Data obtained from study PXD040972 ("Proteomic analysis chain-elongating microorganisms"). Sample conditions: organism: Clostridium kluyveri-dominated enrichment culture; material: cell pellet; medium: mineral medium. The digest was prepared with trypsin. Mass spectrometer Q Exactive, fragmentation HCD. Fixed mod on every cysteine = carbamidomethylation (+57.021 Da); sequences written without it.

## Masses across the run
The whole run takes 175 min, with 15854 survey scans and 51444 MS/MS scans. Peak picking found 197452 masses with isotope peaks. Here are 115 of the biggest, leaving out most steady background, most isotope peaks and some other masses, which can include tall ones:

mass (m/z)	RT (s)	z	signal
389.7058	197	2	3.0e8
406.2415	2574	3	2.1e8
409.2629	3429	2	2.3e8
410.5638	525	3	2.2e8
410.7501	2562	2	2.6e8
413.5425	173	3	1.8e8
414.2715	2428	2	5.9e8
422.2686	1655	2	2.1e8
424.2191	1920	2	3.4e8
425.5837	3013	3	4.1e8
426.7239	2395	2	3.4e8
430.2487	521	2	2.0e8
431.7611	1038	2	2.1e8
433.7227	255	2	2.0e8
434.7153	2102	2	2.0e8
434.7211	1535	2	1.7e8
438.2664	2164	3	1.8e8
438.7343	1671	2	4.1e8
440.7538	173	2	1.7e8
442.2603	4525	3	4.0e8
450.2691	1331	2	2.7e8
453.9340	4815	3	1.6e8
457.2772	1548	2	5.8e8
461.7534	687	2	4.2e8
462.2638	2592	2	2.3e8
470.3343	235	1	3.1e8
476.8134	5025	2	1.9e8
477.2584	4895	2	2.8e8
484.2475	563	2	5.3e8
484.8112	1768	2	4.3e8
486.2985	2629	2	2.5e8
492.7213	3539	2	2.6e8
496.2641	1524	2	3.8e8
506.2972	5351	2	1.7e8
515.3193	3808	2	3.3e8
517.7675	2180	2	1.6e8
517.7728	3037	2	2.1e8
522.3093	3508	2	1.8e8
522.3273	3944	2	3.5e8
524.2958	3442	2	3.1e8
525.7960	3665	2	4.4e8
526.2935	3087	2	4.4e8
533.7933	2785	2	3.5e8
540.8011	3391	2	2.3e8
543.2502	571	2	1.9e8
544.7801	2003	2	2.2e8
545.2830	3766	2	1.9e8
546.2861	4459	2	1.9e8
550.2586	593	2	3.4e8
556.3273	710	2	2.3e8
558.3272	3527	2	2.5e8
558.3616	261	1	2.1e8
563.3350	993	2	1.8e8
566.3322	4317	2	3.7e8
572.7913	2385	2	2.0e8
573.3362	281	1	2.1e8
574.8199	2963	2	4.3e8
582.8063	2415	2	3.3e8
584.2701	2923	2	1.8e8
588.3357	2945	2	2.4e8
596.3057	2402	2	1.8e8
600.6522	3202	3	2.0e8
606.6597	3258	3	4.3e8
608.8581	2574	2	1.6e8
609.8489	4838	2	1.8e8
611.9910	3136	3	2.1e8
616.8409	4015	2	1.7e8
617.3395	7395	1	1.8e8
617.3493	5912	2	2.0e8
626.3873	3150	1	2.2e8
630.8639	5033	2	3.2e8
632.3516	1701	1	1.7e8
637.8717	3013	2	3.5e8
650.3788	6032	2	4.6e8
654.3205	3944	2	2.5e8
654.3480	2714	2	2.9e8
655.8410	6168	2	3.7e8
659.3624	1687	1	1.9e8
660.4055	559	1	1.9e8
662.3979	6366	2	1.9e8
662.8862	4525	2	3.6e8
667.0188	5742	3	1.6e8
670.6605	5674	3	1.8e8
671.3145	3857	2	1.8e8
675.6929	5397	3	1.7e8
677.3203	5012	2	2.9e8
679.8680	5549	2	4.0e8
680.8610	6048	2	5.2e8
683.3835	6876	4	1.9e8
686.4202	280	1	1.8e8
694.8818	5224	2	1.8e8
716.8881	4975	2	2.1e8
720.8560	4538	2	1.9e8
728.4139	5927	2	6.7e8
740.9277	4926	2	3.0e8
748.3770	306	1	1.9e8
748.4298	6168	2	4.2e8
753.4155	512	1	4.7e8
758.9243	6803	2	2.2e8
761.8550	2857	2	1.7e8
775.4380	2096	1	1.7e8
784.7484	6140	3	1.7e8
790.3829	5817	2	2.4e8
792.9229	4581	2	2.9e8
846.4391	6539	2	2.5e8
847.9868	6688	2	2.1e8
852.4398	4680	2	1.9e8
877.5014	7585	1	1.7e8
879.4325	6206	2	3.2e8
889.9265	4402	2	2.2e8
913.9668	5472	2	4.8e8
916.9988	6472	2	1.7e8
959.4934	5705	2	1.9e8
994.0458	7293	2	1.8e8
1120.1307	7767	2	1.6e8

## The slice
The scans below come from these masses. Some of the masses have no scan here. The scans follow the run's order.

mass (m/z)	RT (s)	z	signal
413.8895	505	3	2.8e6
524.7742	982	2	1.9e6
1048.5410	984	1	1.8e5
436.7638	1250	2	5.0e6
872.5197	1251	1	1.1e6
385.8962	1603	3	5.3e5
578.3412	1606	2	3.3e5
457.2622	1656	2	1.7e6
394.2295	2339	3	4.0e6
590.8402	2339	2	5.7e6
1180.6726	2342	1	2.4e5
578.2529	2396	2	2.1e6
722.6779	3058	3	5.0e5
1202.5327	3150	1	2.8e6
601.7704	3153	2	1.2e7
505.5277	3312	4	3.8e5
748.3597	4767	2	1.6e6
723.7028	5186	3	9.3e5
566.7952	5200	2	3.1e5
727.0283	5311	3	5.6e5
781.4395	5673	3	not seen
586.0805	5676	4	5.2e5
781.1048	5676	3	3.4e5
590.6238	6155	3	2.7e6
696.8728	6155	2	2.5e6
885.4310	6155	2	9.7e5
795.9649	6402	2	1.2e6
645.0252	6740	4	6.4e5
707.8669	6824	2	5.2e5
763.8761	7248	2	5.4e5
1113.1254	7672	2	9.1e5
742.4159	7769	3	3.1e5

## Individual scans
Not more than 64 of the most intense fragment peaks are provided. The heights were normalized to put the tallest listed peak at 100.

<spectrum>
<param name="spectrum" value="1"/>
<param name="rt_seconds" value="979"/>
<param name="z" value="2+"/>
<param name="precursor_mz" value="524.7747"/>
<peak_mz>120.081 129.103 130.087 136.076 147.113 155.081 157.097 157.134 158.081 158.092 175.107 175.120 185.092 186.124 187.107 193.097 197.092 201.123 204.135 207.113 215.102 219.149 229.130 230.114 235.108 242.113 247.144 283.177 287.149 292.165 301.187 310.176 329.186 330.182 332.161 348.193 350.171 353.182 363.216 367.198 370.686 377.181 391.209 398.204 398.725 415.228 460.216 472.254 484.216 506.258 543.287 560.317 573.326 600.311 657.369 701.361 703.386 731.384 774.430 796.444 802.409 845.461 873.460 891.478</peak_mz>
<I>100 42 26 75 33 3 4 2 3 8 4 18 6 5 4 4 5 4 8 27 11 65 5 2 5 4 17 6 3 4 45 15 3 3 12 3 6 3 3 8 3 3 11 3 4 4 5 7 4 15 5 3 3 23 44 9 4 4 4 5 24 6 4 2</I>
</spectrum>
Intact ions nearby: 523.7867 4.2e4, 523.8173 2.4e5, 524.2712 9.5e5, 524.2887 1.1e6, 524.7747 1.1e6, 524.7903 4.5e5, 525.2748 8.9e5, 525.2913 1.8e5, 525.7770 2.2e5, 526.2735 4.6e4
Candidates, best first:
1. FVTTGAGNPGK | very high, 99%
Peaks accounted for: 147.11 y1+ | 204.14 y2+ | 301.19 y3+ | 415.23 y4+ | 472.25 y5+ | 543.29 y6+ | 600.31 y7+ | 701.36 y8+ | 802.41 y9+ | 247.14 b2+ | 348.19 b3+ | 506.26 b5+ | 129.10 y1-H2O+ | 130.09 y1-NH3+ | 186.12 y2-H2O+ | 187.11 y2-NH3+ | 283.18 y3-H2O+ | 398.20 y4-NH3+ | 229.13 b2-H2O+ | 330.18 b3-H2O+ | 219.15 a2+ | 155.08 internal PG | 201.12 internal VT | 230.11 internal TGA | 120.08 F immonium

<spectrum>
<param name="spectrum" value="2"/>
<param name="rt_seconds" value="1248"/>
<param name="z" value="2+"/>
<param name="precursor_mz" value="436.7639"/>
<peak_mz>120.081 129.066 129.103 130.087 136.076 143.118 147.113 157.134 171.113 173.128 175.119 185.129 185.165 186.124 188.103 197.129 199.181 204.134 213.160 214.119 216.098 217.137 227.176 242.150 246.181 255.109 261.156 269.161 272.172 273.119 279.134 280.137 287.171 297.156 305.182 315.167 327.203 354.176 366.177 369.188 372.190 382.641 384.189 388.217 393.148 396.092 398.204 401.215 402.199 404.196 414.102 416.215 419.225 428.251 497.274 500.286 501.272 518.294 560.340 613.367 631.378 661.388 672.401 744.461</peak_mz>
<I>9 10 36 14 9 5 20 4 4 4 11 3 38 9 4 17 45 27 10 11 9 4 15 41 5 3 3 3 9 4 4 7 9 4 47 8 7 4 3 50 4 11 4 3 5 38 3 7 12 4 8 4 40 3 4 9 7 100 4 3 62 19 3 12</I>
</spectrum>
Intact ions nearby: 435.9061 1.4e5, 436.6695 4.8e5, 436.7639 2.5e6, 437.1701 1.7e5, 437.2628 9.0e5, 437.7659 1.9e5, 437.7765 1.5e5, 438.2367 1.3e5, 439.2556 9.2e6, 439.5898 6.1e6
Candidates, best first:
1. GALIVNTGK | very high, 99%
Peaks accounted for: 147.11 y1+ | 204.13 y2+ | 305.18 y3+ | 419.23 y4+ | 518.29 y5+ | 631.38 y6+ | 744.46 y7+ | 129.07 b2+ | 242.15 b3+ | 129.10 y1-H2O+ | 130.09 y1-NH3+ | 186.12 y2-H2O+ | 287.17 y3-H2O+ | 401.22 y4-H2O+ | 402.20 y4-NH3+ | 500.29 y5-H2O+ | 501.27 y5-NH3+ | 613.37 y6-H2O+ | 428.25 parent-NH3++ | 157.13 internal AL-CO | 185.13 internal AL | 185.17 internal IV-CO | 188.10 internal NT-CO | 199.18 internal LI-CO | 213.16 internal IV | 214.12 internal VN | 216.10 internal NT | 227.18 internal LI | 255.11 internal NTG-H2O | 273.12 internal NTG | 297.16 internal VNT-H2O | 315.17 internal VNT | 327.20 internal IVN | 372.19 internal VNTG

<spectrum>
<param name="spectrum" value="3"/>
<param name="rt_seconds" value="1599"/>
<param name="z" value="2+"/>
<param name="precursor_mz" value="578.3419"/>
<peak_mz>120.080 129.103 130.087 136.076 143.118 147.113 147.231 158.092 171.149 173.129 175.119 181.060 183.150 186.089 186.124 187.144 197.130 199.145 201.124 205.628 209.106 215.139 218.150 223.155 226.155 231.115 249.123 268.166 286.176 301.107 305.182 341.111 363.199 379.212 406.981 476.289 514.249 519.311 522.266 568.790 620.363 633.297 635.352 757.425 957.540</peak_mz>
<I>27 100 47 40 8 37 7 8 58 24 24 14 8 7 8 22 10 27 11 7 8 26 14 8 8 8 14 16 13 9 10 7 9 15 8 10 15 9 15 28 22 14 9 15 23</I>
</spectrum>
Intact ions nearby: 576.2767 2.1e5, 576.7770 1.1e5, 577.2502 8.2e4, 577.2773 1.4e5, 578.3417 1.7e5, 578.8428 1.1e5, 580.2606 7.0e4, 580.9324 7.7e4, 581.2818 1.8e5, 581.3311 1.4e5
Candidates, best first:
1. VVSIHTTISAK | very high, 99%
Peaks accounted for: 147.11 y1+ | 218.15 y2+ | 305.18 y3+ | 519.31 y5+ | 620.36 y6+ | 757.43 y7+ | 379.21 y7++ | 957.54 y9+ | 199.15 b2+ | 286.18 b3+ | 129.10 y1-H2O+ | 130.09 y1-NH3+ | 201.12 y2-NH3+ | 268.17 b3-H2O+ | 171.15 a2+

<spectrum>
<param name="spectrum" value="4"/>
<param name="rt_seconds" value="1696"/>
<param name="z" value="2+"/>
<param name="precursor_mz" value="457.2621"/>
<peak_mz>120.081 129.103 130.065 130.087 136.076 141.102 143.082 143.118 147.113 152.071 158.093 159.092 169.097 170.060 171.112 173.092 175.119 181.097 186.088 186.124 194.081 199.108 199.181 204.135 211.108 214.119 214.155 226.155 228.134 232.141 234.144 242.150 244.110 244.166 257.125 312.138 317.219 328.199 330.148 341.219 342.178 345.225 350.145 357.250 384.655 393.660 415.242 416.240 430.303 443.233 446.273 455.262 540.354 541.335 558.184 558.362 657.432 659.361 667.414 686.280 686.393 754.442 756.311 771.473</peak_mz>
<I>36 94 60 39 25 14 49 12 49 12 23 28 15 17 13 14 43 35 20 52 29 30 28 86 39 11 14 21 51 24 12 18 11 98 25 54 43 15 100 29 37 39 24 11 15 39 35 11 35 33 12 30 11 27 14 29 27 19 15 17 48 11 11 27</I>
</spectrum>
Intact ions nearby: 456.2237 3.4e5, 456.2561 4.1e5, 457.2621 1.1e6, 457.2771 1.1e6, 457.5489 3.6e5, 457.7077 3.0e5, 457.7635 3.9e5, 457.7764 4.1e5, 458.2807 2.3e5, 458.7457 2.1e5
Candidates, best first:
1. VQPTMIPK | moderate, 70%
Peaks accounted for: 147.11 y1+ | 244.17 y2+ | 357.25 y3+ | 686.39 y6+ | 228.13 b2+ | 129.10 y1-H2O+ | 130.09 y1-NH3+ | 226.16 y2-H2O+ | 211.11 b2-NH3+
Probable second peptide in the scan: AANVQLIGK, charge 2, m/z 457.28; its peaks: 143.08 b2+ | 204.14 y2+ | 257.13 b3+ | 317.22 y3+ | 430.30 y4+ | 558.36 y5+ | 657.43 y6+ | 771.47 y7+

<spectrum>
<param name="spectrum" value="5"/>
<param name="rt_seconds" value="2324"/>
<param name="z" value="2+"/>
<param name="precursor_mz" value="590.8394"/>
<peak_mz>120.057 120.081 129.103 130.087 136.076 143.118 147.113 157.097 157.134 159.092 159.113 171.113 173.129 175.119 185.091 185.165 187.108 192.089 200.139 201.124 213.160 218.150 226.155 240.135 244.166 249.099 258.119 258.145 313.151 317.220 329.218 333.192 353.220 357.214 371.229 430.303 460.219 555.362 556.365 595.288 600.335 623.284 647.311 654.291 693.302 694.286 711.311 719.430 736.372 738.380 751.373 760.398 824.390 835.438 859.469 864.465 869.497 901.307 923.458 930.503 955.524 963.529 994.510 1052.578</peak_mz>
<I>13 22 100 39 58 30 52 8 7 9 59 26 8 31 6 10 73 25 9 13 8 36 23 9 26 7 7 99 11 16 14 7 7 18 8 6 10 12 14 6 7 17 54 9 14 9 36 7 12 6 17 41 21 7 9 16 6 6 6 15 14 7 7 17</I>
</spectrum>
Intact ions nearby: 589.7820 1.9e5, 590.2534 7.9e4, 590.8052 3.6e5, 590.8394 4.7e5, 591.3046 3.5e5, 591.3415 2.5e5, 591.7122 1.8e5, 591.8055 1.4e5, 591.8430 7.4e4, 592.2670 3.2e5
Candidates, best first:
1. KPSGAFYIVAK | very high, 99%
Peaks accounted for: 147.11 y1+ | 218.15 y2+ | 317.22 y3+ | 430.30 y4+ | 955.52 y9+ | 1052.58 y10+ | 226.16 b2+ | 751.37 b7+ | 864.47 b8+ | 963.53 b9+ | 129.10 y1-H2O+ | 130.09 y1-NH3+ | 200.14 y2-H2O+ | 201.12 y2-NH3+ | 313.15 internal PSGA | 460.22 internal PSGAF | 623.28 internal PSGAFY | 120.08 F immonium | 136.08 Y immonium

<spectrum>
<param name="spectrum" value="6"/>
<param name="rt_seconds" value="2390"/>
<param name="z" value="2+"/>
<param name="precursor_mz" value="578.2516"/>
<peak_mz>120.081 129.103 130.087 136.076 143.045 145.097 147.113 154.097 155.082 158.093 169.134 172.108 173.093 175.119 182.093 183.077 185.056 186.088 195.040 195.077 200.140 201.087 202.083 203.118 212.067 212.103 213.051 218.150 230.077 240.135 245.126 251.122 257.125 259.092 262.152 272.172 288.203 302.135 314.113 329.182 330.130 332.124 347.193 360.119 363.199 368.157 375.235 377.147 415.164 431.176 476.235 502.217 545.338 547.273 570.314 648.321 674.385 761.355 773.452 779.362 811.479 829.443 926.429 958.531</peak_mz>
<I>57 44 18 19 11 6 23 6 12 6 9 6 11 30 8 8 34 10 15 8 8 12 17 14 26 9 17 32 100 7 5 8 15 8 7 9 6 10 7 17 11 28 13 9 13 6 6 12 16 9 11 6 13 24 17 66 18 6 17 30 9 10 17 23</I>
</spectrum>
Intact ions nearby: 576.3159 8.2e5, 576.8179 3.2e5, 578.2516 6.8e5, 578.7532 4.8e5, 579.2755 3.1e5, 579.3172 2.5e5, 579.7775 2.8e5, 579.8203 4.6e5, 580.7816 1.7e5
Candidates, best first:
1. DNFMTAEEAK | very high, 99%
Peaks accounted for: 147.11 y1+ | 218.15 y2+ | 347.19 y3+ | 476.24 y4+ | 547.27 y5+ | 648.32 y6+ | 779.36 y7+ | 926.43 y8+ | 230.08 b2+ | 377.15 b3+ | 129.10 y1-H2O+ | 130.09 y1-NH3+ | 200.14 y2-H2O+ | 329.18 y3-H2O+ | 761.36 y7-H2O+ | 212.07 b2-H2O+ | 213.05 b2-NH3+ | 360.12 b3-NH3+ | 202.08 a2+ | 145.10 internal TA-CO | 155.08 internal TA-H2O | 173.09 internal TA | 183.08 internal AE-H2O | 201.09 internal AE | 259.09 internal EE | 302.14 internal TAE | 330.13 internal AEE | 431.18 internal TAEE | 120.08 F immonium

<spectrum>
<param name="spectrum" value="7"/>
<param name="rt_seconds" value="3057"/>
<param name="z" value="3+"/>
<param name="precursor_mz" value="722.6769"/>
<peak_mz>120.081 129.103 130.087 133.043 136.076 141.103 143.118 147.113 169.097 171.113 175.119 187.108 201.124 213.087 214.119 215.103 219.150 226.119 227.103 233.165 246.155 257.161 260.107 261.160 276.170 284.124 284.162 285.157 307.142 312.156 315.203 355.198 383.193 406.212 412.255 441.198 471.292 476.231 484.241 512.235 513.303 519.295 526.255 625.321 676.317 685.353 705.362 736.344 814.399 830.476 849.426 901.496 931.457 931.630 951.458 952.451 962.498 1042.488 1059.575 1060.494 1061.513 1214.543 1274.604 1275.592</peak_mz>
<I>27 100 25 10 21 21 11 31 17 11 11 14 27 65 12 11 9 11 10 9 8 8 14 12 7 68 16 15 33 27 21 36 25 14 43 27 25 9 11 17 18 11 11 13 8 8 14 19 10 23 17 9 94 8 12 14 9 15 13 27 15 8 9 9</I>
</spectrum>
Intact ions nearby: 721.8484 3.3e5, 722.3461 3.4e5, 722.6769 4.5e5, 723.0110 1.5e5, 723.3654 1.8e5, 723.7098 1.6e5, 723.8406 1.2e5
Candidates, best first:
1. KFVCTVCGYVHEGDTPPAK picked at isotope +1 | very high, 99%
Peaks accounted for: 147.11 y1+ | 315.20 y3+ | 412.26 y4+ | 513.30 y5+ | 685.35 y7+ | 814.40 y8+ | 951.46 y9+ | 476.23 y9++ | 276.17 b2+ | 676.32 b11++ | 129.10 y1-H2O+ | 130.09 y1-NH3+ | 201.12 y2-NH3+ | 120.08 F immonium | 133.04 C(cam) immonium | 136.08 Y immonium

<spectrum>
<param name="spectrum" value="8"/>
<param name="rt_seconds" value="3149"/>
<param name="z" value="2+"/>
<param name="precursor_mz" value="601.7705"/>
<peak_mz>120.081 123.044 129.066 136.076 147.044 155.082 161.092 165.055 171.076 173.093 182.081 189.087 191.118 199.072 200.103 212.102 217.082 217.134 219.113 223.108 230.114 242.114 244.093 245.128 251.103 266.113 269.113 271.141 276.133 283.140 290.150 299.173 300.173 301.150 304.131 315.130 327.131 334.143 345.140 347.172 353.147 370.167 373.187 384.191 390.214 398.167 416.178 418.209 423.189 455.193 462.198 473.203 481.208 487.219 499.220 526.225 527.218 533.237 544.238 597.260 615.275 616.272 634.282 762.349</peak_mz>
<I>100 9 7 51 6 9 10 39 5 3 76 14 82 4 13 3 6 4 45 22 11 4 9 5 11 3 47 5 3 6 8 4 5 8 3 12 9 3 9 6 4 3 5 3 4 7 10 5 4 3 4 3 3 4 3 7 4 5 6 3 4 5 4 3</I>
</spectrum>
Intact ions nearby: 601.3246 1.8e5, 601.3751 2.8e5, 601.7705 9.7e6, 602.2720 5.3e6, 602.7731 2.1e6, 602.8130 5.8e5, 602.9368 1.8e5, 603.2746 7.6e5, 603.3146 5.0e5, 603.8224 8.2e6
Candidates, best first:
1. AFAGADTQATSY | very high, 99%
Peaks accounted for: 182.08 y1+ | 269.11 y2+ | 219.11 b2+ | 290.15 b3+ | 347.17 b4+ | 418.21 b5+ | 533.24 b6+ | 634.28 b7+ | 762.35 b8+ | 251.10 y2-H2O+ | 423.19 y4-H2O+ | 616.27 b7-H2O+ | 191.12 a2+ | 390.21 a5+ | 129.07 internal AG | 155.08 internal AT-H2O | 161.09 internal TS-CO | 171.08 internal TS-H2O | 173.09 internal AT | 189.09 internal TS | 199.07 internal DT-H2O | 200.10 internal QA | 212.10 internal TQ-H2O | 217.08 internal DT | 230.11 internal TQ | 244.09 internal GAD | 276.13 internal FAG | 283.14 internal TQA-H2O | 301.15 internal TQA | 315.13 internal AGAD | 327.13 internal DTQ-H2O | 345.14 internal DTQ | 416.18 internal ADTQ | 120.08 F immonium | 136.08 Y immonium

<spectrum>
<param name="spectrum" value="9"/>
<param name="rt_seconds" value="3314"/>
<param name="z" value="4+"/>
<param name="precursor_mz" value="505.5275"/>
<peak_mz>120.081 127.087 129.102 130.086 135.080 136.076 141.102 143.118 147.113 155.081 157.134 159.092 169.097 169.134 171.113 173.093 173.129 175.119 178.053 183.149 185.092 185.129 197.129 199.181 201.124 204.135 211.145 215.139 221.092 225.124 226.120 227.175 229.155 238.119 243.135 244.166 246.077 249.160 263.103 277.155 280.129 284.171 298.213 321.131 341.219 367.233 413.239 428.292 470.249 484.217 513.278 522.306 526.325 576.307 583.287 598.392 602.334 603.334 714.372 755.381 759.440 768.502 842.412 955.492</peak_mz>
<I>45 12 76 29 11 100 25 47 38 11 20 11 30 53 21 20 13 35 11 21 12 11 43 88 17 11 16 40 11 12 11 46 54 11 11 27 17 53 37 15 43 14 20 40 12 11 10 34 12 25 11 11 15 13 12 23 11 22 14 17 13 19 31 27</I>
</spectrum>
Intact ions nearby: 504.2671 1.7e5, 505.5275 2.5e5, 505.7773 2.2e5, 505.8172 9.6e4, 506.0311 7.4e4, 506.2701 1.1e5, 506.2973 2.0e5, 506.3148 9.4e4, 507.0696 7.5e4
Candidates, best first:
1. IIAVEPASSPVLSGGQTGAHK | very high, 99%
Peaks accounted for: 147.11 y1+ | 284.17 y2+ | 513.28 y5+ | 755.38 y8+ | 842.41 y9+ | 955.49 y10+ | 576.31 y12++ | 227.18 b2+ | 298.21 b3+ | 526.33 b5+ | 129.10 y1-H2O+ | 130.09 y1-NH3+ | 199.18 a2+ | 413.24 internal IAVE

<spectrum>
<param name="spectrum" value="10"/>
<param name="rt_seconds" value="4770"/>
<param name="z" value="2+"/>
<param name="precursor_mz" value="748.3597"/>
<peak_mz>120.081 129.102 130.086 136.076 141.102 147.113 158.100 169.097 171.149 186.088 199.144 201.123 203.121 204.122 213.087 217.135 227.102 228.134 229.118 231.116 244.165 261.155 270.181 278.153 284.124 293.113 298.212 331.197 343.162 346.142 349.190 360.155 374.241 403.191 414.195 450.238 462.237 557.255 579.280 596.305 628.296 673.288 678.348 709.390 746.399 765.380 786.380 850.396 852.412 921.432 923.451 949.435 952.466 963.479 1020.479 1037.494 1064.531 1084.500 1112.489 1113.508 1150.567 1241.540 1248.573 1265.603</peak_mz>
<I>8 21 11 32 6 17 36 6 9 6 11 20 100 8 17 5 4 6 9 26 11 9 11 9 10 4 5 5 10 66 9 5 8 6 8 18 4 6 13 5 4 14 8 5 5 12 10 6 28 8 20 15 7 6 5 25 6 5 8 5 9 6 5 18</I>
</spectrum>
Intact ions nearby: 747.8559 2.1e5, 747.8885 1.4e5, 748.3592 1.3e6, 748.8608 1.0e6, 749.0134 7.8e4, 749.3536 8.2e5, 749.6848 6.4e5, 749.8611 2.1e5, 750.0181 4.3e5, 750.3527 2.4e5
Candidates, best first:
1. MVDLNASSVETAMK | very high, 99%
Peaks accounted for: 147.11 y1+ | 278.15 y2+ | 349.19 y3+ | 450.24 y4+ | 579.28 y5+ | 678.35 y6+ | 765.38 y7+ | 852.41 y8+ | 923.45 y9+ | 1037.49 y10+ | 1150.57 y11+ | 1265.60 y12+ | 231.12 b2+ | 346.14 b3+ | 129.10 y1-H2O+ | 130.09 y1-NH3+ | 1248.57 y12-NH3+ | 203.12 a2+ | 186.09 internal NA | 201.12 internal DL-CO | 228.13 internal LN | 229.12 internal DL | 343.16 internal DLN | 414.20 internal DLNA | 204.12 a2+ 13C

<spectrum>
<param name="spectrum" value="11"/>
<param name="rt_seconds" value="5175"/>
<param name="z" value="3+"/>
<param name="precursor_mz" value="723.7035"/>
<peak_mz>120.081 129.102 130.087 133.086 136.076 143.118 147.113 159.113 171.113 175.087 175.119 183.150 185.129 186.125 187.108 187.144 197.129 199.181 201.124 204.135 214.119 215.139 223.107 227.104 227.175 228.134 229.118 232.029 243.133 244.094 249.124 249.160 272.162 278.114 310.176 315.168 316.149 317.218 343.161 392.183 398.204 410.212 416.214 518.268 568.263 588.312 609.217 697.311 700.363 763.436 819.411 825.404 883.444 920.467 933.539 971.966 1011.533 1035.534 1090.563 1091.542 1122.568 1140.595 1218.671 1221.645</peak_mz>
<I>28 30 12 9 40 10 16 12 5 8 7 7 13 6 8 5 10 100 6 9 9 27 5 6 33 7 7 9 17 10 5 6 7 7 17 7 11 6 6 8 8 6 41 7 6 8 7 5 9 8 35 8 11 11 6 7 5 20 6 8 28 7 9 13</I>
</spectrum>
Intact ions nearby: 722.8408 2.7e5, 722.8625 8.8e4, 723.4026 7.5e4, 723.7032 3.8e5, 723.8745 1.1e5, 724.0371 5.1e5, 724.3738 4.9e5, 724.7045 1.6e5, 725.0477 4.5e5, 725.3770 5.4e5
Candidates, best first:
1. LIIDSYNEVSPIKEEEYK | very high, 99%
Peaks accounted for: 147.11 y1+ | 310.18 y2+ | 568.26 y4+ | 697.31 y5+ | 825.40 y6+ | 1035.53 y8+ | 518.27 y8++ | 1122.57 y9+ | 1221.65 y10+ | 971.97 y16++ | 227.18 b2+ | 129.10 y1-H2O+ | 130.09 y1-NH3+ | 920.47 y7-H2O+ | 199.18 a2+ | 159.11 internal VS-CO | 187.11 internal VS | 201.12 internal ID-CO | 229.12 internal ID | 244.09 internal NE | 278.11 internal YN | 316.15 internal IDS | 343.16 internal NEV | 136.08 Y immonium

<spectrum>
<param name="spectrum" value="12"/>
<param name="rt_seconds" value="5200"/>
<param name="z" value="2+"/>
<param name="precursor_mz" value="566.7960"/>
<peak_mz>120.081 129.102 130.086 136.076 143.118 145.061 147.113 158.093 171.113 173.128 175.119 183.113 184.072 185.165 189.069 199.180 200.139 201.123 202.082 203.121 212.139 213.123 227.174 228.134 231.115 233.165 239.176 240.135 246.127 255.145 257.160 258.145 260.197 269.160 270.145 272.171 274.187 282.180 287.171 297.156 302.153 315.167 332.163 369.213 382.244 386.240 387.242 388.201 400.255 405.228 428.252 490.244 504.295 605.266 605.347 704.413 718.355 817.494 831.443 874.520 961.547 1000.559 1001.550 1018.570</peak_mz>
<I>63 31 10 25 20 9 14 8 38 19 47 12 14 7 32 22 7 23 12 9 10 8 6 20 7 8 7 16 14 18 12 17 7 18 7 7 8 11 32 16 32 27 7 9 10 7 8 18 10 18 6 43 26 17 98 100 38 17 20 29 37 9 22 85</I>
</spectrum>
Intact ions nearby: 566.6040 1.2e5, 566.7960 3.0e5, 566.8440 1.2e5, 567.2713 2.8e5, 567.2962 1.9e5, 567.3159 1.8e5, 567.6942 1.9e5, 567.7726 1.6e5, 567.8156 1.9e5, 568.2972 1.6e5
Candidates, best first:
1. MGLILDMSPR | very high, 99%
Peaks accounted for: 175.12 y1+ | 272.17 y2+ | 490.24 y4+ | 605.27 y5+ | 718.36 y6+ | 831.44 y7+ | 1001.55 y9+ | 189.07 b2+ | 302.15 b3+ | 158.09 y1-NH3+ | 255.15 y2-NH3+

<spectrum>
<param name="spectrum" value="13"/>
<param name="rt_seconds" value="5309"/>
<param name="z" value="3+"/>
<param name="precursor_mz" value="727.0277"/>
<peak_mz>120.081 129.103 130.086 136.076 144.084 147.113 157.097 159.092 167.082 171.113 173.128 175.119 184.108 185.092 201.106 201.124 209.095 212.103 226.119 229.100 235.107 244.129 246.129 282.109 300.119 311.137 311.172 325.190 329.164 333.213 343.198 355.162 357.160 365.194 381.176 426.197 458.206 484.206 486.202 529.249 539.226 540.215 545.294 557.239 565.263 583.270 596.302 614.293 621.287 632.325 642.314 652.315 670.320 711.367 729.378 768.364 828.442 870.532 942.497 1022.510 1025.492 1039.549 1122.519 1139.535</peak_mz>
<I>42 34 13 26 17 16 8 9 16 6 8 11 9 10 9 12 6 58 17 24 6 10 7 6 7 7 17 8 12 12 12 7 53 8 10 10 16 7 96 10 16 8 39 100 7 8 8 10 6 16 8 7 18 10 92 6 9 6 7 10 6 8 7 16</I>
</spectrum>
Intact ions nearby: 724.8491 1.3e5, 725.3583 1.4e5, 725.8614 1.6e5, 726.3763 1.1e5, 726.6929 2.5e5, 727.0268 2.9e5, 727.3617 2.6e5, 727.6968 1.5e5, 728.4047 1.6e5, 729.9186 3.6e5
Candidates, best first:
1. DKVYDFSLGNPNVPSPDSVK picked at isotope +1 | very high, 99%
Peaks accounted for: 147.11 y1+ | 333.21 y3+ | 545.29 y5+ | 632.33 y6+ | 729.38 y7+ | 365.19 y7++ | 828.44 y8+ | 942.50 y9+ | 1039.55 y10+ | 244.13 b2+ | 343.20 b3+ | 621.29 b5+ | 768.36 b6+ | 1025.49 b9+ | 1139.54 b10+ | 129.10 y1-H2O+ | 130.09 y1-NH3+ | 711.37 y7-H2O+ | 1022.51 y10-NH3+ | 226.12 b2-H2O+ | 325.19 b3-H2O+ | 1122.52 b10-NH3+ | 282.11 internal SPD-H2O | 300.12 internal SPD | 311.17 internal PNV | 484.21 internal PSPDS | 583.27 internal PSPDSV | 120.08 F immonium | 136.08 Y immonium

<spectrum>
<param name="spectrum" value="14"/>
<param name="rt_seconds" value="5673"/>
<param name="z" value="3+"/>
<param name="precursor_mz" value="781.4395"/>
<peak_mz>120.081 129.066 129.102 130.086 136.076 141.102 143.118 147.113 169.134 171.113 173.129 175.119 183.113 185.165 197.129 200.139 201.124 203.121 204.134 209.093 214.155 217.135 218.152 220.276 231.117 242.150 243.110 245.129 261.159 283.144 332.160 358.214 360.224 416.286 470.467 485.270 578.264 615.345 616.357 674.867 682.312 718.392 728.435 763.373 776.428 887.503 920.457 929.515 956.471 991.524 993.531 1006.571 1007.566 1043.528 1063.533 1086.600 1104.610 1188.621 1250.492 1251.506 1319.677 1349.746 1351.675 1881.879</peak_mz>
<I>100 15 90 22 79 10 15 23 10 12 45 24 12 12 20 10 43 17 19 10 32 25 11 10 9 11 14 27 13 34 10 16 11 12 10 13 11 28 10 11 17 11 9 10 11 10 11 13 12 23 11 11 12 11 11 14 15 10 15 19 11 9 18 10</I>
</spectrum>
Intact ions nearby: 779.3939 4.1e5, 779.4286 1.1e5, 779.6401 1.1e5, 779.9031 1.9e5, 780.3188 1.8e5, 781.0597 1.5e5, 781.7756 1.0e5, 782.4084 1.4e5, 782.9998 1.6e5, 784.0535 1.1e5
Candidates, best first:
1. AGIKDPNRPIGSFIFLGPTGVGK picked at isotope +1 | low, 55%
2. AGIKDPN[Deamidated]RPIGSFIFLGPTGVGK | very low, 35%
A deamidated peptide is hard to tell from a heavier isotope of the unmodified one.
Peaks accounted for, taking the likeliest candidate: 147.11 y1+ | 204.13 y2+ | 360.22 y4+ | 615.35 y7+ | 728.44 y8+ | 129.07 b2+ | 242.15 b3+ | 485.27 b5+ | 129.10 y1-H2O+ | 130.09 y1-NH3+ | 214.16 a3+ | 120.08 F immonium

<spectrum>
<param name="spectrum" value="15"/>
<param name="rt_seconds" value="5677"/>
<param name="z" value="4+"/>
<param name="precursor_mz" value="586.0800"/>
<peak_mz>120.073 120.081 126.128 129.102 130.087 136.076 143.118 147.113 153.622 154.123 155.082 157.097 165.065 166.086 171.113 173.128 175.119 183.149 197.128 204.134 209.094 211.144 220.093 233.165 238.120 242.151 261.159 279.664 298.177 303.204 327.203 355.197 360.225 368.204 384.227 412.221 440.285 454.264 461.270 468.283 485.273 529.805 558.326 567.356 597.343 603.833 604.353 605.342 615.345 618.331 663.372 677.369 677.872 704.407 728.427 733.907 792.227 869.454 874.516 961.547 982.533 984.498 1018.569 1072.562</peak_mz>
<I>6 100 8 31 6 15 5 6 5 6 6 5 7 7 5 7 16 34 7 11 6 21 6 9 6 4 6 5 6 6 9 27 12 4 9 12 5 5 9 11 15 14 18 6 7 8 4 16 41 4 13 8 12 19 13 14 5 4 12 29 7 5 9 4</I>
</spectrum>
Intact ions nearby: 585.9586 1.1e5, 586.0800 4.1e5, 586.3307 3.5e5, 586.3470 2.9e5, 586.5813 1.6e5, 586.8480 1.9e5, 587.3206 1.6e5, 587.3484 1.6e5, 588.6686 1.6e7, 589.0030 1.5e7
Candidates, best first:
1. AGIKDPNRPIGSFIFLGPTGVGK | very high, 99%
Peaks accounted for: 147.11 y1+ | 204.13 y2+ | 303.20 y3+ | 360.23 y4+ | 461.27 y5+ | 558.33 y6+ | 279.66 y6++ | 615.35 y7+ | 728.43 y8+ | 242.15 b3+ | 485.27 b5+ | 603.83 b12++ | 677.37 b13++ | 733.91 b14++ | 129.10 y1-H2O+ | 130.09 y1-NH3+ | 597.34 y7-H2O+ | 982.53 b19-H2O++ | 355.20 internal PIGS | 368.20 internal PNR | 412.22 internal PTGVG | 454.26 internal IKDP | 120.08 F immonium | 677.87 b13++ 13C

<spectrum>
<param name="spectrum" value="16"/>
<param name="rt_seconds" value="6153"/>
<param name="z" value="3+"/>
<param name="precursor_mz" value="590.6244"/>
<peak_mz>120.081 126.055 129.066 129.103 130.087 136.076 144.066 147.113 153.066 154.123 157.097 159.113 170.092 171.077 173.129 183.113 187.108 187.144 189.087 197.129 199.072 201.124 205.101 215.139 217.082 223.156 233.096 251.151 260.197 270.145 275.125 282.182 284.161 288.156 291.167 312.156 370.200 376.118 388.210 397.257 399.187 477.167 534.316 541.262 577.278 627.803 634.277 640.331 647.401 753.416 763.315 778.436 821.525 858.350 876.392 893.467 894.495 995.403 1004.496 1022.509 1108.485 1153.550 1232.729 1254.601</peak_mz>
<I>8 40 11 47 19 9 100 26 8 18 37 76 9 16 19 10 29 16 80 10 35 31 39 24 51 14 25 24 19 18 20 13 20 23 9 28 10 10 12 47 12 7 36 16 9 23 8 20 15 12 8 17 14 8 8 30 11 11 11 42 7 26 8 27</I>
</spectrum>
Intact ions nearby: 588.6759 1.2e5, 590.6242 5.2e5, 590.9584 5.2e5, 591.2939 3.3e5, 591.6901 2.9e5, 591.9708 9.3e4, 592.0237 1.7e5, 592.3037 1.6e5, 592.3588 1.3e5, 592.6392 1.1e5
Candidates, best first:
1. DTLSVTMEDMLHHIK | very high, 99%
Peaks accounted for: 147.11 y1+ | 260.20 y2+ | 397.26 y3+ | 534.32 y4+ | 647.40 y5+ | 778.44 y6+ | 893.47 y7+ | 1022.51 y8+ | 1153.55 y9+ | 577.28 y9++ | 1254.60 y10+ | 627.80 y10++ | 217.08 b2+ | 129.10 y1-H2O+ | 130.09 y1-NH3+ | 1004.50 y8-H2O+ | 199.07 b2-H2O+ | 312.16 b3-H2O+ | 399.19 b4-H2O+ | 189.09 a2+ | 270.15 internal SVT-H2O | 288.16 internal SVT | 376.12 internal MED | 388.21 internal LHH | 477.17 internal TMED

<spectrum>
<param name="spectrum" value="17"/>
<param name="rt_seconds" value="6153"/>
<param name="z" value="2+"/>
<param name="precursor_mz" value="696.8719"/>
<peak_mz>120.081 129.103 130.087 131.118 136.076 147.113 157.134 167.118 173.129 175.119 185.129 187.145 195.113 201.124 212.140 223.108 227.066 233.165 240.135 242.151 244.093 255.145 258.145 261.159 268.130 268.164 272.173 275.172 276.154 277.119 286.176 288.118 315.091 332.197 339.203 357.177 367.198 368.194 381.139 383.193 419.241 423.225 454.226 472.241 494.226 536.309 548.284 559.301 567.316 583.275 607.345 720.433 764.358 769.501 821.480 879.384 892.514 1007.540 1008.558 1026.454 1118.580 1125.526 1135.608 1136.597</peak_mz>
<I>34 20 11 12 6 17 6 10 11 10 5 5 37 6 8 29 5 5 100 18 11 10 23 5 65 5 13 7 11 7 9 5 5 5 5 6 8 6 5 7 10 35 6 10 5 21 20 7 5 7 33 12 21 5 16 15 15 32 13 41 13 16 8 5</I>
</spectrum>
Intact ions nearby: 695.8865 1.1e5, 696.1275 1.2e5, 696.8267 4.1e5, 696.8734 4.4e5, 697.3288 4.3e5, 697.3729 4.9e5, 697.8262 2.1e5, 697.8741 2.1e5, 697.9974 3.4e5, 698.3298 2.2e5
Candidates, best first:
1. GSLQDATIALFEK | very high, 99%
Peaks accounted for: 147.11 y1+ | 276.15 y2+ | 423.23 y3+ | 536.31 y4+ | 607.35 y5+ | 720.43 y6+ | 821.48 y7+ | 892.51 y8+ | 1007.54 y9+ | 1135.61 y10+ | 258.15 b3+ | 129.10 y1-H2O+ | 130.09 y1-NH3+ | 1118.58 y10-NH3+ | 559.30 y10-H2O++ | 240.14 b3-H2O+ | 368.19 b4-H2O+ | 157.13 internal IA-CO | 173.13 internal SL-CO | 185.13 internal IA | 201.12 internal SL | 233.17 internal LF-CO | 242.15 internal LQ | 244.09 internal QD | 261.16 internal LF | 268.16 internal ATI-H2O | 277.12 internal FE | 286.18 internal ATI | 288.12 internal DAT | 332.20 internal ALF | 357.18 internal LQD | 120.08 F immonium

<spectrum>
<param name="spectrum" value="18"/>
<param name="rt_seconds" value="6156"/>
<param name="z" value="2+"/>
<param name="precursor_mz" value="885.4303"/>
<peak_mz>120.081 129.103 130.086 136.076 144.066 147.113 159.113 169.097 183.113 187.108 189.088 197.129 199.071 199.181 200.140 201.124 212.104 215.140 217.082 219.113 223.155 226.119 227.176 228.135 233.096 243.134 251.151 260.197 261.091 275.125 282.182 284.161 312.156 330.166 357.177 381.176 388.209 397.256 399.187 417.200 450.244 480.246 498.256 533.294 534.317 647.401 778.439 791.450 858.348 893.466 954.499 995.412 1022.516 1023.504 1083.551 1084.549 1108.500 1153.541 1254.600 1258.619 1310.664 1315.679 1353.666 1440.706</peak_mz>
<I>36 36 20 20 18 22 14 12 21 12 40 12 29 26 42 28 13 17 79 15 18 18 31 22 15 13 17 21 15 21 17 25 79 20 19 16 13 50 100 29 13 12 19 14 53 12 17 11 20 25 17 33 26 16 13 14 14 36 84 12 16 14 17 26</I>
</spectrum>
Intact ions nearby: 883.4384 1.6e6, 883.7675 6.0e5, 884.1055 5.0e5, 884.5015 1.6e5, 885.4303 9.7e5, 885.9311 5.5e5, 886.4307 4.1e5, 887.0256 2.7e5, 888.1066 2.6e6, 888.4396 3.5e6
The same neutral mass as scan 16, in a different charge state and at about the same time. Shared peaks include scan 16's y3+, y4+, y5+, y6+, y7+, y8+, y9+ and y10+.
Candidates, best first:
1. DTLSVTMEDMLHHIK | very high, 99%
Peaks accounted for: 147.11 y1+ | 260.20 y2+ | 397.26 y3+ | 534.32 y4+ | 647.40 y5+ | 778.44 y6+ | 893.47 y7+ | 1022.52 y8+ | 1153.54 y9+ | 1254.60 y10+ | 1353.67 y11+ | 1440.71 y12+ | 217.08 b2+ | 330.17 b3+ | 417.20 b4+ | 129.10 y1-H2O+ | 130.09 y1-NH3+ | 199.07 b2-H2O+ | 312.16 b3-H2O+ | 399.19 b4-H2O+ | 498.26 b5-H2O+ | 189.09 a2+ | 159.11 internal SV-CO | 169.10 internal SV-H2O | 183.11 internal LS-H2O | 187.11 internal SV | 197.13 internal TL-H2O | 201.12 internal LS | 215.14 internal TL | 223.16 internal LH-CO | 233.10 internal TM | 251.15 internal LH | 261.09 internal ME | 275.13 internal HH | 388.21 internal LHH

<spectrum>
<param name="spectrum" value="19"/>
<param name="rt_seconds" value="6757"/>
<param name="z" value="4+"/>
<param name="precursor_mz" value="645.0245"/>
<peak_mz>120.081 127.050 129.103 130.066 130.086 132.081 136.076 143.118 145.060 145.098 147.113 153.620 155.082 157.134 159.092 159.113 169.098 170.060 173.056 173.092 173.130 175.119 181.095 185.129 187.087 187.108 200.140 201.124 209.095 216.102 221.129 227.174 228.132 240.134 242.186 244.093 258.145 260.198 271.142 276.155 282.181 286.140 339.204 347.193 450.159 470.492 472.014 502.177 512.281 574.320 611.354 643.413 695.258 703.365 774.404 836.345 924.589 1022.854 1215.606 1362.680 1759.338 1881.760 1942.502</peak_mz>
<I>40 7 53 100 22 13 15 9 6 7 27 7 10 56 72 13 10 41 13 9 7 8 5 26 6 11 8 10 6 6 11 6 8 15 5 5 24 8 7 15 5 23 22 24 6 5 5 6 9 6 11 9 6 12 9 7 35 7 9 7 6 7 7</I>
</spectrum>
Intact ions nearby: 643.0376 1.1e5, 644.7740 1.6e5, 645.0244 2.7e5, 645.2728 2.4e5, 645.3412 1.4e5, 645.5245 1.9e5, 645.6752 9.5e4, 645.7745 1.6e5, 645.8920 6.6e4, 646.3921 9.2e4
Candidates, best first: no confident match

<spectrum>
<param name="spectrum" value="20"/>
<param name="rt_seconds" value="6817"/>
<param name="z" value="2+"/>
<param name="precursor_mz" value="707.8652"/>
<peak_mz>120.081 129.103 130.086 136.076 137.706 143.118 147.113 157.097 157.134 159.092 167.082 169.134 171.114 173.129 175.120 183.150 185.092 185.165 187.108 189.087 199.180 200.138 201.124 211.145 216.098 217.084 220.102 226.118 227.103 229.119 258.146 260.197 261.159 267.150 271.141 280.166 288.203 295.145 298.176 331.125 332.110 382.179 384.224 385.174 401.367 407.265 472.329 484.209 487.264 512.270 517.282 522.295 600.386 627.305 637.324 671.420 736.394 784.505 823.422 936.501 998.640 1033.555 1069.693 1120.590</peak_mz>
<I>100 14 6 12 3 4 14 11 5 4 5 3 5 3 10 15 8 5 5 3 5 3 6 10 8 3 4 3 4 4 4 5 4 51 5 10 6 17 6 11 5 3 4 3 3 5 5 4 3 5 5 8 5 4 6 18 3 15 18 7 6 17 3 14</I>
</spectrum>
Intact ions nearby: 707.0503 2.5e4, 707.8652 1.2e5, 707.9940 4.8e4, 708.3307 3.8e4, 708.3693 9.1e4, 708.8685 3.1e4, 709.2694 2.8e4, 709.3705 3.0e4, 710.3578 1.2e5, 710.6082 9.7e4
Candidates, best first:
1. FFSPLSVDDFIK | very high, 99%
Peaks accounted for: 147.11 y1+ | 260.20 y2+ | 407.27 y3+ | 522.30 y4+ | 637.32 y5+ | 736.39 y6+ | 823.42 y7+ | 936.50 y8+ | 1033.56 y9+ | 517.28 y9++ | 1120.59 y10+ | 295.15 b2+ | 382.18 b3+ | 129.10 y1-H2O+ | 130.09 y1-NH3+ | 267.15 a2+ | 157.10 internal SP-CO | 167.08 internal SP-H2O | 173.13 internal LS-CO | 183.15 internal PL-CO | 185.09 internal SP | 187.11 internal SV | 201.12 internal LS | 211.15 internal PL | 261.16 internal FI | 280.17 internal SPL-H2O | 298.18 internal SPL | 512.27 internal PLSVD | 120.08 F immonium

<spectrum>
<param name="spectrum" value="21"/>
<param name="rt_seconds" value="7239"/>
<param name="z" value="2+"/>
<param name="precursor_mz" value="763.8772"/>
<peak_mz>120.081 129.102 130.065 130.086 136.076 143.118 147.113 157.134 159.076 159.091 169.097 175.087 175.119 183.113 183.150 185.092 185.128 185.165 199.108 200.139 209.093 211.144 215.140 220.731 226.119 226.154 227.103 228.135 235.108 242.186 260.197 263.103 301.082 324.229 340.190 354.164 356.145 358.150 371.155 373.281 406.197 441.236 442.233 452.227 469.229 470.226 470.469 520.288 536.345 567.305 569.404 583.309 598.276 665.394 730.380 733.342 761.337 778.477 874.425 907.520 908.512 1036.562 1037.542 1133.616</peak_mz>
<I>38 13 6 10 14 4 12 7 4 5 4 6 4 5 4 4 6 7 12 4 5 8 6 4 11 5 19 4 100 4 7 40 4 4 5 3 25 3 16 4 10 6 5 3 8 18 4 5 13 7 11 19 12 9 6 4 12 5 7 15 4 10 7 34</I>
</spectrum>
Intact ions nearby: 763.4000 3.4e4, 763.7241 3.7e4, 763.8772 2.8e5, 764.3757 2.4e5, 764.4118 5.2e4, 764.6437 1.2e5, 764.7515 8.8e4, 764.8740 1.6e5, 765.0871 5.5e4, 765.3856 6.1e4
Candidates, best first:
1. DFMPEEIEYLLK | very high, 99%
Peaks accounted for: 147.11 y1+ | 260.20 y2+ | 373.28 y3+ | 536.35 y4+ | 665.39 y5+ | 778.48 y6+ | 907.52 y7+ | 1036.56 y8+ | 1133.62 y9+ | 567.31 y9++ | 263.10 b2+ | 129.10 y1-H2O+ | 130.09 y1-NH3+ | 242.19 y2-H2O+ | 235.11 a2+ | 199.11 internal PE-CO | 209.09 internal PE-H2O | 227.10 internal PE | 356.15 internal PEE | 406.20 internal IEY | 469.23 internal PEEI | 598.28 internal PEEIE | 761.34 internal PEEIEY | 120.08 F immonium | 136.08 Y immonium

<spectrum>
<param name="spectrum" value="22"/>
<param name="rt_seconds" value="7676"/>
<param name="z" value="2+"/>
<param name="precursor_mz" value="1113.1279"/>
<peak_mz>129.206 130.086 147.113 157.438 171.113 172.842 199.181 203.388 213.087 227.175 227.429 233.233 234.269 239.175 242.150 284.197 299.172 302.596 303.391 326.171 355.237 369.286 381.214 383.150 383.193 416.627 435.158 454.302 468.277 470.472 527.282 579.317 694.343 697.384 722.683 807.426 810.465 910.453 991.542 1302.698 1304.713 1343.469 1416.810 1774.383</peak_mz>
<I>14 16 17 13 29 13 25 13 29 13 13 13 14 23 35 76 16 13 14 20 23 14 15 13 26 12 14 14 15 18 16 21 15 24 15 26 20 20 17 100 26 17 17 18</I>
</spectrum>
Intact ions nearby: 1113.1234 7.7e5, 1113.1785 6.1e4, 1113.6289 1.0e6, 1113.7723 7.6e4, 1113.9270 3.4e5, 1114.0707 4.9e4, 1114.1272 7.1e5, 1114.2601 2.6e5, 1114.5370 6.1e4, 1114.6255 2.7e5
Candidates, best first:
1. VALIDQGLIPDVAILDADFVK | very high, 99%
Peaks accounted for: 147.11 y1+ | 579.32 y5+ | 694.34 y6+ | 807.43 y7+ | 991.54 y9+ | 1302.70 y12+ | 171.11 b2+ | 284.20 b3+ | 697.38 b7+ | 810.47 b8+ | 130.09 y1-NH3+ | 299.17 internal QGL | 326.17 internal IPD | 383.19 internal PDVA

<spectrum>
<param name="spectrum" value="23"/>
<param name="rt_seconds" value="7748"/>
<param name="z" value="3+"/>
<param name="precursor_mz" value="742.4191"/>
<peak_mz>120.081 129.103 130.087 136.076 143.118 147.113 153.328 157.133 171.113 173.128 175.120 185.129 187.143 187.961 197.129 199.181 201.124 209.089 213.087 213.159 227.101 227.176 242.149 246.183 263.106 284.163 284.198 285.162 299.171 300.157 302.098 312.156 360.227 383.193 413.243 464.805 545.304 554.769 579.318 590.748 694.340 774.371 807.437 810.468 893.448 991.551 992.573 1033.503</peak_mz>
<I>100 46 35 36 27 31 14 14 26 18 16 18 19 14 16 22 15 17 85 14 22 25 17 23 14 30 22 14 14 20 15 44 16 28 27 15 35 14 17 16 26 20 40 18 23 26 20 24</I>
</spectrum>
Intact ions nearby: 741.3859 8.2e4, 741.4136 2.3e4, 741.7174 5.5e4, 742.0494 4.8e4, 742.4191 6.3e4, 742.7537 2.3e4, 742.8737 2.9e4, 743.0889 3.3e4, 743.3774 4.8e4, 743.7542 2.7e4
Same neutral mass as scan 22, in a different charge state. The peaks in common include that scan's b2+, b3+, b8+, y1+, y5+, y6+, y7+ and y9+.
Candidates, best first:
1. VALIDQGLIPDVAILDADFVK | very high, 99%
Peaks accounted for: 147.11 y1+ | 246.18 y2+ | 197.13 y3++ | 579.32 y5+ | 694.34 y6+ | 807.44 y7+ | 991.55 y9+ | 171.11 b2+ | 284.20 b3+ | 810.47 b8+ | 129.10 y1-H2O+ | 130.09 y1-NH3+ | 143.12 a2+ | 299.17 internal QGL | 300.16 internal LDA | 302.10 internal DAD | 312.16 internal PDV | 383.19 internal PDVA | 413.24 internal ALID | 120.08 F immonium

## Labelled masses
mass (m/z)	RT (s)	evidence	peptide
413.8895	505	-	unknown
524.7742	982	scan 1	FVTTGAGNPGK
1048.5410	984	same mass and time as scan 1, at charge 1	FVTTGAGNPGK
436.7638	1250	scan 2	GALIVNTGK
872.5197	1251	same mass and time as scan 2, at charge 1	GALIVNTGK
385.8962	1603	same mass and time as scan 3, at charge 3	VVSIHTTISAK
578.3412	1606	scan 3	VVSIHTTISAK
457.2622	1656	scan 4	VQPTMIPK (uncertain)
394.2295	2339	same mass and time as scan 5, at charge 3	KPSGAFYIVAK
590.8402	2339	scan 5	KPSGAFYIVAK
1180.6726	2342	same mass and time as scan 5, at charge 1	KPSGAFYIVAK
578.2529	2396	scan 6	DNFMTAEEAK
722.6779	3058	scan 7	KFVCTVCGYVHEGDTPPAK picked at isotope +1
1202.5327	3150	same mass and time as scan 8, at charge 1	AFAGADTQATSY
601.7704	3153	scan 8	AFAGADTQATSY
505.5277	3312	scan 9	IIAVEPASSPVLSGGQTGAHK
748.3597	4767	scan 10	MVDLNASSVETAMK
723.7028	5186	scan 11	LIIDSYNEVSPIKEEEYK
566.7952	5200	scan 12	MGLILDMSPR
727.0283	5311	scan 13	DKVYDFSLGNPNVPSPDSVK picked at isotope +1
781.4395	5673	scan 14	AGIKDPNRPIGSFIFLGPTGVGK picked at isotope +1 (uncertain)
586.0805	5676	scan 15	AGIKDPNRPIGSFIFLGPTGVGK
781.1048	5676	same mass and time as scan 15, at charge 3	AGIKDPNRPIGSFIFLGPTGVGK
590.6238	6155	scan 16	DTLSVTMEDMLHHIK
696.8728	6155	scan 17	GSLQDATIALFEK
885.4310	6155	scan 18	DTLSVTMEDMLHHIK
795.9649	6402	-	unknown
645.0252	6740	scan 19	unknown
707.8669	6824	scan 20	FFSPLSVDDFIK
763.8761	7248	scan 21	DFMPEEIEYLLK
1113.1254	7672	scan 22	VALIDQGLIPDVAILDADFVK
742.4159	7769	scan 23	VALIDQGLIPDVAILDADFVK